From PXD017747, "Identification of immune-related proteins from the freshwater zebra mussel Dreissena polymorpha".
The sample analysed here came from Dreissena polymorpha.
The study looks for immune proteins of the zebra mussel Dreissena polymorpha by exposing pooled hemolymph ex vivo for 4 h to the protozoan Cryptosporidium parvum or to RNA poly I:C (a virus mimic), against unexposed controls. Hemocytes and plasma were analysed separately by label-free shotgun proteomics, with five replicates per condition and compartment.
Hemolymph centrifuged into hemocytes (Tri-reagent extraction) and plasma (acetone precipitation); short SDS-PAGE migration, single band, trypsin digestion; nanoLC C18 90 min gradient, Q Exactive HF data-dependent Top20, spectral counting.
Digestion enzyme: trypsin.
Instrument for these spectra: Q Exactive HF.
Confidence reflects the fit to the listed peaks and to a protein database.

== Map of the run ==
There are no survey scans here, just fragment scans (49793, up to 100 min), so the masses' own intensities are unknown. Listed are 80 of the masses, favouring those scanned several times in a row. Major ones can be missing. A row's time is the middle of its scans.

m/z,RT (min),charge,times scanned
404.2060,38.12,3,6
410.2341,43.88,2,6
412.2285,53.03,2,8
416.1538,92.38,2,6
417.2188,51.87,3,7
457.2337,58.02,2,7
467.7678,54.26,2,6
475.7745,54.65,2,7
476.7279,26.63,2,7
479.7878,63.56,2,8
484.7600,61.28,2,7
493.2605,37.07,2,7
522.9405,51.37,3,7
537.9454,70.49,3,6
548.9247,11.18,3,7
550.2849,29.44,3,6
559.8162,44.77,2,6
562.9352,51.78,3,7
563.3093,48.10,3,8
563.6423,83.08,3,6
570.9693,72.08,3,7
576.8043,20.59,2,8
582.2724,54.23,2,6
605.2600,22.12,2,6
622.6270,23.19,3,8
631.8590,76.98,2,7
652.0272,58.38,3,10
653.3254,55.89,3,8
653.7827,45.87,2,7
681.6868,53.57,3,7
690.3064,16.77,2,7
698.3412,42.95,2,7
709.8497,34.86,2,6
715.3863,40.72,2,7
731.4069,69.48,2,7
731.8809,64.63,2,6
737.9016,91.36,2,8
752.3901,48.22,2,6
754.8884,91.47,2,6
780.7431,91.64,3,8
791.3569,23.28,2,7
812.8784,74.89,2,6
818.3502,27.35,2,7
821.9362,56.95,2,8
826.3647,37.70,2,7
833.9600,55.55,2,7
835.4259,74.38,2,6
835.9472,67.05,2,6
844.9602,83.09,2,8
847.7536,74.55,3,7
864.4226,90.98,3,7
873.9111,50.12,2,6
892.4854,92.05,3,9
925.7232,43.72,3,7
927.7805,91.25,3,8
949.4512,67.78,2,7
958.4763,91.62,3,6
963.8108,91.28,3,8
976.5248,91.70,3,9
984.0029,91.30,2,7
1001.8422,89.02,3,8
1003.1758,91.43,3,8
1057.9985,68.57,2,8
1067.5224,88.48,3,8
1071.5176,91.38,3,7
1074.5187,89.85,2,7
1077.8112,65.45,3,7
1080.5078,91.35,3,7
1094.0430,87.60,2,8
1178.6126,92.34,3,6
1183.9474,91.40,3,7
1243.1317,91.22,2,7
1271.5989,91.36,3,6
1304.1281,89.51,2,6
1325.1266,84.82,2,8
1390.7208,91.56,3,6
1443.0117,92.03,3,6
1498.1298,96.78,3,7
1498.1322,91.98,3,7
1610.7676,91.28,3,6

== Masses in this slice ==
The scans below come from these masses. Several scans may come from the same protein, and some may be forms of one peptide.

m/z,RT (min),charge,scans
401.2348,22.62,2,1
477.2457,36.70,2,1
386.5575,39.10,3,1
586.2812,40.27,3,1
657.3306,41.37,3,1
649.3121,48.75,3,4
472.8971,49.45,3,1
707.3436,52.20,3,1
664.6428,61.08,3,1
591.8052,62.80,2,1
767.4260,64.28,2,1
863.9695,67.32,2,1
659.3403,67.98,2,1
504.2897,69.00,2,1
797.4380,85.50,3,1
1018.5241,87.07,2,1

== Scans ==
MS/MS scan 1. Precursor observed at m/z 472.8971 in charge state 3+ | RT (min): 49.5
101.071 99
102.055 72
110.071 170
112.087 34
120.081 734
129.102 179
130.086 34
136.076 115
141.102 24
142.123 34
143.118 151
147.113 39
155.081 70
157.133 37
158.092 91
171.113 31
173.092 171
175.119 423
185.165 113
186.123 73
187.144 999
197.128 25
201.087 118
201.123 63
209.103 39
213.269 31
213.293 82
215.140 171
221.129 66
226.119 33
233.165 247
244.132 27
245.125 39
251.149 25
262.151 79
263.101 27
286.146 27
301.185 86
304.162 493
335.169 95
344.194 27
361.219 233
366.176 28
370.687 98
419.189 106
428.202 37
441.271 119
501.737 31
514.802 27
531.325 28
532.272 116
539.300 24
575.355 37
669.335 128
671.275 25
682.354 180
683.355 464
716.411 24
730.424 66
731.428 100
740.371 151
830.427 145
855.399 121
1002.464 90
Peptide: TLAEFDAHIDER
Probability correct: 0.99
Interpreted peaks: 175.119 y1 | 304.162 y2 | 419.189 y3 | 532.272 y4 | 669.335 y5 | 335.169 y5^2+ | 740.371 y6 | 370.687 y6^2+ | 855.399 y7 | 428.202 y7^2+ | 1002.464 y8 | 501.737 y8^2+ | 215.140 b2 | 158.092 y1-NH3 | 197.128 b2-H2O | 187.144 a2 | 173.092 int AE-CO | 201.087 int AE | 209.103 int AH | 251.149 int HI | 263.101 int FD | 366.176 int HID | 102.055 imm E | 110.071 imm H | 112.087 imm R-NH3 | 120.081 imm F

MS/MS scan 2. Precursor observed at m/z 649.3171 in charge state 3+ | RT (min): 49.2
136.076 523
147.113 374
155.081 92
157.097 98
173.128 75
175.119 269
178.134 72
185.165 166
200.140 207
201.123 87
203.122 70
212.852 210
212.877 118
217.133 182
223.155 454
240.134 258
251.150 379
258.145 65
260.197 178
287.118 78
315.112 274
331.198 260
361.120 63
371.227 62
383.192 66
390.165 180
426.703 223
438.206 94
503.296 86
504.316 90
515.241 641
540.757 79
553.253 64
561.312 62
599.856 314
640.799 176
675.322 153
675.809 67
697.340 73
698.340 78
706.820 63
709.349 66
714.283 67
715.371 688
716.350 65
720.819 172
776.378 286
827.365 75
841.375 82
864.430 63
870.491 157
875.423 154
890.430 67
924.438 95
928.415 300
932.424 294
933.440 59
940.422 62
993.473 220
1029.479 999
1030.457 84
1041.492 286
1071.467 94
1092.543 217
Peptide: HLAEYTHVEAEC[+57.0215]PFIK via the M+2 peak
Probability correct: 0.99
Interpreted peaks: 147.113 y1 | 260.197 y2 | 504.316 y4 | 864.430 y7 | 993.473 y8 | 1092.543 y9 | 251.150 b2 | 426.703 b7^2+ | 540.757 b9^2+ | 640.799 b11^2+ | 720.819 b12^2+ | 697.340 b6-H2O | 223.155 a2 | 361.120 int AEC[+57.0215] | 136.076 imm Y | 698.340 b6-H2O isotope

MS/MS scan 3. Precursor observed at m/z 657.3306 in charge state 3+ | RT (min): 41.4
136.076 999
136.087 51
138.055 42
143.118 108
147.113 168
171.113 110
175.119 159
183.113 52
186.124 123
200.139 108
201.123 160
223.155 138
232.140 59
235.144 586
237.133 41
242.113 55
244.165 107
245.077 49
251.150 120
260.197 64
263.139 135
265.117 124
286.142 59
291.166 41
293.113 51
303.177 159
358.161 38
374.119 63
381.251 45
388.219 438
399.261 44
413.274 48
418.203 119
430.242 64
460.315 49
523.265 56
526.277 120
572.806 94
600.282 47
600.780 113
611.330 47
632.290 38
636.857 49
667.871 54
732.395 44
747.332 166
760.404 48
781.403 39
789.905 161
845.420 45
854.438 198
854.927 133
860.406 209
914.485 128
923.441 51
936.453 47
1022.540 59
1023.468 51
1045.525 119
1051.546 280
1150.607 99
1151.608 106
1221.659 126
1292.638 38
Peptide: VYEDELAVHC[+57.0215]RPIPGSK
Probability correct: 0.99
Interpreted peaks: 147.113 y1 | 291.166 y3 | 388.219 y4 | 914.485 y8 | 1051.546 y9 | 526.277 y9^2+ | 1150.607 y10 | 1221.659 y11 | 611.330 y11^2+ | 667.871 y12^2+ | 732.395 y13^2+ | 789.905 y14^2+ | 263.139 b2 | 845.420 y15-H2O^2+ | 860.406 b15-NH3^2+ | 235.144 a2 | 143.118 int AV-CO | 171.113 int AV | 237.133 int VH | 242.113 int PGS | 245.077 int ED | 265.117 int YE-CO | 293.113 int YE | 358.161 int DEL | 374.119 int EDE | 136.076 imm Y | 1151.608 y10 isotope

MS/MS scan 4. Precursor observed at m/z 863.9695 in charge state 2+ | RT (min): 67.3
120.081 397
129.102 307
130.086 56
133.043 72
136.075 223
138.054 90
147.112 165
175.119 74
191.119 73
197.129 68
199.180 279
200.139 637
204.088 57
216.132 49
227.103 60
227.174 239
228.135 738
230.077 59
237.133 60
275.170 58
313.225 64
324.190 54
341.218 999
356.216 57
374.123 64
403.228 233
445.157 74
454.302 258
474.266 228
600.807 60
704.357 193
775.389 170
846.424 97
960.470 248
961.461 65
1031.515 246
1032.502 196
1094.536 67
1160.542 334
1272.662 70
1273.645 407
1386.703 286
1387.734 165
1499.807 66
Peptide: NLILIEANAATEAGAQK
Probability correct: 0.99
Interpreted peaks: 147.112 y1 | 275.170 y2 | 403.228 y4 | 474.266 y5 | 704.357 y7 | 775.389 y8 | 846.424 y9 | 960.470 y10 | 1031.515 y11 | 1160.542 y12 | 1273.645 y13 | 1386.703 y14 | 1499.807 y15 | 228.135 b2 | 341.218 b3 | 454.302 b4 | 129.102 y1-H2O | 130.086 y1-NH3 | 324.190 b3-NH3 | 200.139 a2 | 313.225 a3 | 199.180 int LI-CO | 227.174 int LI | 356.216 int LIE

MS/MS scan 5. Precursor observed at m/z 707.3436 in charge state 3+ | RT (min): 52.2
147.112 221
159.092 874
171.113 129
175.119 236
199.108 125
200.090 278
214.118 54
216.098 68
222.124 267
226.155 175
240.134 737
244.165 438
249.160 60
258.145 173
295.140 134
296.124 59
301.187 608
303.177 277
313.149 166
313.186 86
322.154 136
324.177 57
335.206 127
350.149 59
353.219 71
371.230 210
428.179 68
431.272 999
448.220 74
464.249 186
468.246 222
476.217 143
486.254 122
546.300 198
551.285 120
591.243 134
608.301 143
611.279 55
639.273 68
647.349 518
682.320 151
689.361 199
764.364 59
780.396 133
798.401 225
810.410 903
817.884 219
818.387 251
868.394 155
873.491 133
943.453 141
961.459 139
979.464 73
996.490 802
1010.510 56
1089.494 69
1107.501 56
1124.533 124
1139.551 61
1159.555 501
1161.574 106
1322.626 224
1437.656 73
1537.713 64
Peptide: EKIDPTNYYWYTDQRK
Probability correct: 0.99
Interpreted peaks: 147.112 y1 | 431.272 y3 | 546.300 y4 | 647.349 y5 | 324.177 y5^2+ | 810.410 y6 | 996.490 y7 | 1159.555 y8 | 1322.626 y9 | 1537.713 y11 | 817.884 y12^2+ | 258.145 b2 | 371.230 b3 | 486.254 b4 | 798.401 b7 | 961.459 b8 | 1124.533 b9 | 979.464 y7-NH3 | 240.134 b2-H2O | 353.219 b3-H2O | 468.246 b4-H2O | 780.396 b7-H2O | 943.453 b8-H2O | 1107.501 b9-NH3 | 171.113 int PT-CO | 199.108 int PT | 216.098 int TN | 295.140 int PTN-H2O | 313.149 int PTN | 322.154 int YW-CO | 350.149 int YW | 428.179 int DPTN | 476.217 int PTNY | 639.273 int PTNYY | 159.092 imm W | 818.387 y12^2+ isotope

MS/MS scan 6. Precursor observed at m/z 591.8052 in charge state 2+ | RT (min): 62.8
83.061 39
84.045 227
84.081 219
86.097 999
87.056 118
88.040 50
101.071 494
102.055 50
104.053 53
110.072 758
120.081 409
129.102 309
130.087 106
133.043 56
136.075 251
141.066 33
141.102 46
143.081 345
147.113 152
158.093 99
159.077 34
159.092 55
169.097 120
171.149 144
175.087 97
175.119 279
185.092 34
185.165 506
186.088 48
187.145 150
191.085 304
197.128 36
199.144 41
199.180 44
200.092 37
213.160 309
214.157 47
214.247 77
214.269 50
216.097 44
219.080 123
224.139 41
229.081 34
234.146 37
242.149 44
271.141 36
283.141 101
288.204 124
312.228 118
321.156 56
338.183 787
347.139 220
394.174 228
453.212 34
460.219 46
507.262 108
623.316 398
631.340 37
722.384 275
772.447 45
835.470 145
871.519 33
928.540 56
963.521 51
Peptide: SMQLVGIDYR via the M+1 peak
Probability correct: 0.99
Interpreted peaks: 175.119 y1 | 338.183 y2 | 453.212 y3 | 623.316 y5 | 722.384 y6 | 835.470 y7 | 963.521 y8 | 219.080 b2 | 347.139 b3 | 460.219 b4 | 158.093 y1-NH3 | 321.156 y2-NH3 | 191.085 a2 | 84.045 imm Q-NH3 | 86.097 imm L/I | 88.040 imm D | 101.071 imm Q | 104.053 imm M | 136.075 imm Y

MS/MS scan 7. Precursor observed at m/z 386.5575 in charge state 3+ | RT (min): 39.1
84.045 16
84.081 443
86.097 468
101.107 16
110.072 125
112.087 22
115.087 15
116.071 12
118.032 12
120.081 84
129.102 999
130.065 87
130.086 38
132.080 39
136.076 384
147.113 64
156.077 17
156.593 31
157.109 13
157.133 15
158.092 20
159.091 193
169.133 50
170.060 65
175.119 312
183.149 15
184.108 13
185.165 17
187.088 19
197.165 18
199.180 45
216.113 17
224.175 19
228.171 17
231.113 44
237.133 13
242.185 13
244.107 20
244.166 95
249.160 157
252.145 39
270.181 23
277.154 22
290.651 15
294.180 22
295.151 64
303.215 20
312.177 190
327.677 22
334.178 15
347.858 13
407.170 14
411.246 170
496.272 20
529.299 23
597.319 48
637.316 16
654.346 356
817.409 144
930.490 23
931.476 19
Peptide: VKLYGWVHR
Probability correct: 0.98
Interpreted peaks: 175.119 y1 | 312.177 y2 | 156.593 y2^2+ | 411.246 y3 | 597.319 y4 | 654.346 y5 | 327.677 y5^2+ | 817.409 y6 | 930.490 y7 | 228.171 b2 | 157.109 y1-H2O | 158.092 y1-NH3 | 295.151 y2-NH3 | 290.651 y4-NH3^2+ | 637.316 y5-NH3 | 216.113 int GW-CO | 237.133 int VH | 242.185 int KL | 244.107 int GW | 249.160 int LY-CO | 277.154 int LY | 334.178 int LYG | 407.170 int YGW | 84.081 imm K-NH3 | 86.097 imm L/I | 101.107 imm K | 110.072 imm H | 112.087 imm R-NH3 | 136.076 imm Y | 159.091 imm W

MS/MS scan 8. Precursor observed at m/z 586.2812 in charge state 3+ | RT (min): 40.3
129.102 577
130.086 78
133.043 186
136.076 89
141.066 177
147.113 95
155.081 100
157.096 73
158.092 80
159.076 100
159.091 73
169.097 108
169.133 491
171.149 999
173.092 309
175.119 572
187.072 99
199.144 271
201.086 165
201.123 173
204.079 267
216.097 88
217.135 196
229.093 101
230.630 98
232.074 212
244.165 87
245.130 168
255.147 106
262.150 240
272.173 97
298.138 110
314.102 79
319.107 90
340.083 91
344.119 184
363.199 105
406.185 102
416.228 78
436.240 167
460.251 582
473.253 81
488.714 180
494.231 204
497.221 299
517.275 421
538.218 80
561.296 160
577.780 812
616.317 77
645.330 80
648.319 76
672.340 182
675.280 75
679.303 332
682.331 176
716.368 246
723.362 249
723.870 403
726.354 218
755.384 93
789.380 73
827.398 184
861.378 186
Peptide: unidentified

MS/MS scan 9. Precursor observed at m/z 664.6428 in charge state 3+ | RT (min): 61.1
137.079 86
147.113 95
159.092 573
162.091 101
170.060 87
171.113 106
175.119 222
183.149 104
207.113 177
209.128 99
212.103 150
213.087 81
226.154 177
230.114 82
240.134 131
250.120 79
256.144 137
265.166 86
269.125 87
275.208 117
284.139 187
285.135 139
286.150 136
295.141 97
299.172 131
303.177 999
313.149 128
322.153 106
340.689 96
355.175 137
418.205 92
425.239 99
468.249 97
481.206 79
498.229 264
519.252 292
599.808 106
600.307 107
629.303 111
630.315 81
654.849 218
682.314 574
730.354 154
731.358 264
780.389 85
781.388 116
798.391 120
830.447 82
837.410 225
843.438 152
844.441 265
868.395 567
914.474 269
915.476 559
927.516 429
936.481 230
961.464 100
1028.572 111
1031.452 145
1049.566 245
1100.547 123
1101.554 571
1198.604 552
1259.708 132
Compared with scan 5, the neutral mass is about 128.10 Da lighter. Shared peaks include that scan's b7 and b8. Moved by the same mass: scan 5's y3 to 303.177 (y2 here), y4 to 418.205 (y3 here), y5 to 519.252 (y4 here), y6 to 682.314 (y5 here), y7 to 868.395 (y6 here).
Peptide: EKIDPTNYYWYTDQR
Probability correct: 0.99
Interpreted peaks: 175.119 y1 | 303.177 y2 | 418.205 y3 | 519.252 y4 | 682.314 y5 | 868.395 y6 | 1031.452 y7 | 798.391 b7 | 961.464 b8 | 286.150 y2-NH3 | 240.134 b2-H2O | 468.249 b4-H2O | 780.389 b7-H2O | 295.141 int PTN-H2O | 313.149 int PTN | 159.092 imm W

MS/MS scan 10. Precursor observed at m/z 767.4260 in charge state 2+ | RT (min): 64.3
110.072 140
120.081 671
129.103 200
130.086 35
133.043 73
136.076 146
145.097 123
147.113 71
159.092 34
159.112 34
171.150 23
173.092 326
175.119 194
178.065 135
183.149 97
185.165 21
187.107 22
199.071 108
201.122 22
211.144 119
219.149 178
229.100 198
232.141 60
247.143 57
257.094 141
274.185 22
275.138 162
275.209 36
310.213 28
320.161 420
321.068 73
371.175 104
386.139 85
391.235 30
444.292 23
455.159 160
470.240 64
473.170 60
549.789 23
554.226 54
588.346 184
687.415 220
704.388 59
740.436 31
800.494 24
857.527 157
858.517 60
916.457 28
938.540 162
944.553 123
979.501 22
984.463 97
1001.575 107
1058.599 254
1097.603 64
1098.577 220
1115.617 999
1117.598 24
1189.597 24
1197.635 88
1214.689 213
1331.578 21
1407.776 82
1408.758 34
Peptide: TAFVGGGSGIVGSGIVR
Probability correct: 0.99
Interpreted peaks: 175.119 y1 | 274.185 y2 | 444.292 y4 | 588.346 y6 | 687.415 y7 | 800.494 y8 | 857.527 y9 | 944.553 y10 | 1001.575 y11 | 1058.599 y12 | 1115.617 y13 | 1214.689 y14 | 173.092 b2 | 320.161 b3 | 1097.603 y13-H2O | 145.097 a2 | 219.149 int FV-CO | 247.143 int FV | 120.081 imm F

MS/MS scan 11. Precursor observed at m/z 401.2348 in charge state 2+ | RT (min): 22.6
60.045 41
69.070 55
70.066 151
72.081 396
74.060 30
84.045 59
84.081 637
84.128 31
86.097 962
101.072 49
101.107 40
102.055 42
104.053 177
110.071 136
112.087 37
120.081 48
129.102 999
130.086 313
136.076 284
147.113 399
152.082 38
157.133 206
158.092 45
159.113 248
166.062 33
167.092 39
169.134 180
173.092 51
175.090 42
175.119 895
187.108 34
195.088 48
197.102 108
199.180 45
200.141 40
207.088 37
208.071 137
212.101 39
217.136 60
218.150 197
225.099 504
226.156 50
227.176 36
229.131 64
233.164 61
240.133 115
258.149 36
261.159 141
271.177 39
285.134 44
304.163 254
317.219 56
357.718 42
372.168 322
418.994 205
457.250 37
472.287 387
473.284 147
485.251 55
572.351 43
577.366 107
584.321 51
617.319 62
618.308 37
Peptide: SHFIVAK
Probability correct: 0.99
Interpreted peaks: 147.113 y1 | 218.150 y2 | 317.219 y3 | 577.366 y5 | 357.718 y6^2+ | 225.099 b2 | 372.168 b3 | 485.251 b4 | 584.321 b5 | 129.102 y1-H2O | 130.086 y1-NH3 | 200.141 y2-H2O | 207.088 b2-H2O | 60.045 a1 | 197.102 a2 | 72.081 imm V | 84.081 imm K-NH3 | 86.097 imm L/I | 101.107 imm K | 110.071 imm H | 120.081 imm F

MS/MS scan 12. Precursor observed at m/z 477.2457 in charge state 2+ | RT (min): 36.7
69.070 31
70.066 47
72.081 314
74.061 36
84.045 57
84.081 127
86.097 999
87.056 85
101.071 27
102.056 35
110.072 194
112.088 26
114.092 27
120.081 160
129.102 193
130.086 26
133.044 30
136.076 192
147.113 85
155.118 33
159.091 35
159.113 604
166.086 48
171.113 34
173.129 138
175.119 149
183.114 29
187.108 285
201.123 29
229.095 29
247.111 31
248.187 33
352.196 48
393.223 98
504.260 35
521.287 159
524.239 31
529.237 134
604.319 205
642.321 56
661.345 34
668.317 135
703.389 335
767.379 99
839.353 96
Peptide: SVVM[+15.9949]QAFR
Probability correct: 0.98
Interpreted peaks: 175.119 y1 | 393.223 y3 | 521.287 y4 | 668.317 y5 | 767.379 y6 | 187.108 b2 | 504.260 y4-NH3 | 604.319 y5-CH4SO | 703.389 y6-CH4SO | 159.113 a2 | 72.081 imm V | 84.045 imm Q-NH3 | 101.071 imm Q | 112.088 imm R-NH3 | 120.081 imm F

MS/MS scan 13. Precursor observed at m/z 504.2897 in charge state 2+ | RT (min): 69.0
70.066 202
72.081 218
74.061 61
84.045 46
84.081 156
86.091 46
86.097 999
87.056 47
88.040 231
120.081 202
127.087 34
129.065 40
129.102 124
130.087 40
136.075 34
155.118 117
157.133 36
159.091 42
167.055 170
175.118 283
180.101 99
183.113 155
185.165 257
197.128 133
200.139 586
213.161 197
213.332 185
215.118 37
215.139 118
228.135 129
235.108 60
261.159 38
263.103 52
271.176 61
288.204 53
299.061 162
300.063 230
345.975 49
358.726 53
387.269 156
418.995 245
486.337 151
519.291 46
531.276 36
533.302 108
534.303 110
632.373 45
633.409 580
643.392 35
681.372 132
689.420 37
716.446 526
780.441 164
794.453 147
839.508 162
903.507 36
Peptide: NLM[+15.9949]FVVLR
Probability correct: 0.99
Interpreted peaks: 175.118 y1 | 288.204 y2 | 387.269 y3 | 486.337 y4 | 633.409 y5 | 780.441 y6 | 228.135 b2 | 271.176 y2-NH3 | 716.446 y6-CH4SO | 87.056 a1 | 200.139 a2 | 185.165 int VL-CO | 213.161 int VL | 72.081 imm V | 86.097 imm L/I | 120.081 imm F

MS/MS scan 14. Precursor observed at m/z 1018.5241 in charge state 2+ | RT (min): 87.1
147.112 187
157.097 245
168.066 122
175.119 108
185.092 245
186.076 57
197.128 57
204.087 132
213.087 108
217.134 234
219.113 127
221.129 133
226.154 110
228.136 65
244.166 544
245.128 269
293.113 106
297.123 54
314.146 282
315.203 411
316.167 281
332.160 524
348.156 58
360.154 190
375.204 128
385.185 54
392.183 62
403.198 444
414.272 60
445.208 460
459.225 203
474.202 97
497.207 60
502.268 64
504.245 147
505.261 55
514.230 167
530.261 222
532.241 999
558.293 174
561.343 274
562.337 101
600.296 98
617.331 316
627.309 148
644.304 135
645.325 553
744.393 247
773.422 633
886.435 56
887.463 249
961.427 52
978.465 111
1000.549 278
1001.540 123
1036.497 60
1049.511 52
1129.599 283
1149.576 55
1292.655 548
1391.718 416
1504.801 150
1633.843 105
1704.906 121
Peptide: SPFAEIVYELNPDFVAPK
Probability correct: 0.99
Interpreted peaks: 147.112 y1 | 244.166 y2 | 315.203 y3 | 414.272 y4 | 561.343 y5 | 773.422 y7 | 887.463 y8 | 1000.549 y9 | 1129.599 y10 | 1292.655 y11 | 1391.718 y12 | 1504.801 y13 | 1633.843 y14 | 1704.906 y15 | 185.092 b2 | 332.160 b3 | 403.198 b4 | 532.241 b5 | 645.325 b6 | 744.393 b7 | 1036.497 b9 | 1149.576 b10 | 226.154 y2-H2O | 314.146 b3-H2O | 385.185 b4-H2O | 514.230 b5-H2O | 627.309 b6-H2O | 157.097 a2 | 375.204 a4 | 504.245 a5 | 617.331 a6 | 213.087 int PD | 217.134 int PF-CO | 219.113 int FA | 228.136 int LN | 245.128 int PF | 293.113 int YE | 316.167 int PFA | 348.156 int FAE | 360.154 int PDF | 392.183 int VYE | 445.208 int PFAE | 459.225 int PDFV | 474.202 int NPDF | 530.261 int PDFVA | 558.293 int PFAEI

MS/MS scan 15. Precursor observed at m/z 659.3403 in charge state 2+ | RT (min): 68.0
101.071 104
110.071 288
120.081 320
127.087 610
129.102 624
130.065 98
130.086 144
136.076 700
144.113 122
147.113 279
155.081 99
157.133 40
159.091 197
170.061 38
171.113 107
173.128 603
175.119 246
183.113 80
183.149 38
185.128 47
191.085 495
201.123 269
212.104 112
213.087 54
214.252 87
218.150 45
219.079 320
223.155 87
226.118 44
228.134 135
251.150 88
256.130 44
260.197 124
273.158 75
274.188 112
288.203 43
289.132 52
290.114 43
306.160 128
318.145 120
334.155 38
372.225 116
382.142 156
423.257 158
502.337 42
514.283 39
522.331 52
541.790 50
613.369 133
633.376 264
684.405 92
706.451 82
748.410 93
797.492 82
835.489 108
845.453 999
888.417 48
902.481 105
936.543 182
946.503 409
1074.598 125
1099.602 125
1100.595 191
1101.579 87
Peptide: M[+15.9949]AYTEALVYLK
Probability correct: 0.99
Interpreted peaks: 147.113 y1 | 260.197 y2 | 423.257 y3 | 522.331 y4 | 706.451 y6 | 835.489 y7 | 936.543 y8 | 1099.602 y9 | 219.079 b2 | 382.142 b3 | 129.102 y1-H2O | 130.086 y1-NH3 | 541.790 y9-NH3^2+ | 155.081 b2-CH4SO | 318.145 b3-CH4SO | 191.085 a2 | 136.076 imm Y

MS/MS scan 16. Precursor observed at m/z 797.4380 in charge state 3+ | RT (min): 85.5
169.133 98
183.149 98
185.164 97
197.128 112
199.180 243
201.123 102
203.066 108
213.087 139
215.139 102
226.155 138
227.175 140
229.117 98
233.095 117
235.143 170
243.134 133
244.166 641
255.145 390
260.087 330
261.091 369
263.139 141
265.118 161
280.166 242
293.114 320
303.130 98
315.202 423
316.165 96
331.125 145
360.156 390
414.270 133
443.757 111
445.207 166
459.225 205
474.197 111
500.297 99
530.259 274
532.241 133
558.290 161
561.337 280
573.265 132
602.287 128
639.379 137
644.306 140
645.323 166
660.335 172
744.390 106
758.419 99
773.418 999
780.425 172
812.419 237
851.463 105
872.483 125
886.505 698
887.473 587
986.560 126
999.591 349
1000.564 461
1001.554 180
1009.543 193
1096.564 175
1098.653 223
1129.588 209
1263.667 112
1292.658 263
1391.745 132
Compared with scan 14, this peptide measures about 354.26 Da heavier. Shared peaks include that scan's y4, y5, y7, y8, y9, y10, y11 and y12. Shifted by that mass: that scan's b5 to 886.505 (b8 here), b6 to 999.591 (b9 here), b7 to 1098.653 (b10 here).
Peptide: ILKSPFAEIVYELNPDFVAPK
Probability correct: 0.99
Interpreted peaks: 244.166 y2 | 315.202 y3 | 414.270 y4 | 561.337 y5 | 773.418 y7 | 887.473 y8 | 1000.564 y9 | 1129.588 y10 | 1292.658 y11 | 1391.745 y12 | 227.175 b2 | 886.505 b8 | 443.757 b8^2+ | 999.591 b9 | 500.297 b9^2+ | 1098.653 b10 | 226.155 y2-H2O | 744.390 y13-NH3^2+ | 169.133 b3-H2O^2+ | 199.180 a2 | 213.087 int PD | 215.139 int EI-CO | 235.143 int VY-CO | 243.134 int EI | 263.139 int VY | 265.118 int YE-CO | 293.114 int YE | 316.165 int PFA | 360.156 int PDF | 445.207 int PFAE | 459.225 int PDFV | 474.197 int NPDF | 530.259 int PDFVA | 558.290 int PFAEI

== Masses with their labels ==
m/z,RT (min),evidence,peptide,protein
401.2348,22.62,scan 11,SHFIVAK,Uncharacterized protein (A0A9D4E5V6)
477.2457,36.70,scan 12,SVVM[+15.9949]QAFR,"Asparagine--tRNA ligase, cytoplasmic (A0A9D4QSH3)"
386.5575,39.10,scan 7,VKLYGWVHR,"Asparagine--tRNA ligase, cytoplasmic (A0A9D4QSH3)"
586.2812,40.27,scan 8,unlabelled,-
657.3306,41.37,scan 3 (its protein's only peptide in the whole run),VYEDELAVHC[+57.0215]RPIPGSK,Protein-glucosylgalactosylhydroxylysine glucosidase (A0A9D4L912) (rests on one peptide)
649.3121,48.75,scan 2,HLAEYTHVEAEC[+57.0215]PFIK via the M+2 peak,"Asparagine--tRNA ligase, cytoplasmic (A0A9D4QSH3)"
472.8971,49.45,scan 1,TLAEFDAHIDER,Uncharacterized protein (A0A9D4E5V6)
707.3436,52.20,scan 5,EKIDPTNYYWYTDQRK,"Asparagine--tRNA ligase, cytoplasmic (A0A9D4QSH3)"
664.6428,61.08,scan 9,EKIDPTNYYWYTDQR,"Asparagine--tRNA ligase, cytoplasmic (A0A9D4QSH3)"
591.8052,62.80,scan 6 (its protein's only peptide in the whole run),SMQLVGIDYR via the M+1 peak,Protein-glucosylgalactosylhydroxylysine glucosidase (A0A9D4L912) (rests on one peptide)
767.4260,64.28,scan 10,TAFVGGGSGIVGSGIVR,Uncharacterized protein (A0A9D4E5V6)
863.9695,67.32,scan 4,NLILIEANAATEAGAQK,Uncharacterized protein (A0A9D4E5V6)
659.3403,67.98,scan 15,M[+15.9949]AYTEALVYLK,"Asparagine--tRNA ligase, cytoplasmic (A0A9D4QSH3)"
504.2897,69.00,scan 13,NLM[+15.9949]FVVLR,"Asparagine--tRNA ligase, cytoplasmic (A0A9D4QSH3)"
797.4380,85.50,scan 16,ILKSPFAEIVYELNPDFVAPK,"Asparagine--tRNA ligase, cytoplasmic (A0A9D4QSH3)"
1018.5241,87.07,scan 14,SPFAEIVYELNPDFVAPK,"Asparagine--tRNA ligase, cytoplasmic (A0A9D4QSH3)"

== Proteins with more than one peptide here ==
- Scans 1, 4, 10 and 11: 4 peptides of Uncharacterized protein (DPMN_173825, A0A9D4E5V6). These scans cover residues 7-23, 56-72, 103-114 and 117-123 of its 245 residues.
- Scans 2, 5, 7, 9, 12, 13, 14, 15 and 16: 9 peptides of Asparagine--tRNA ligase, cytoplasmic (DPMN_115453, A0A9D4QSH3). These scans cover residues 137-145, 152-159, 259-266, 340-355, 374-394, 400-410 and 501-516 of its 557 residues.
- Scans 3 and 6: 2 peptides of Protein-glucosylgalactosylhydroxylysine glucosidase (DPMN_096779, A0A9D4L912). These scans cover residues 641-667 of its 742 residues.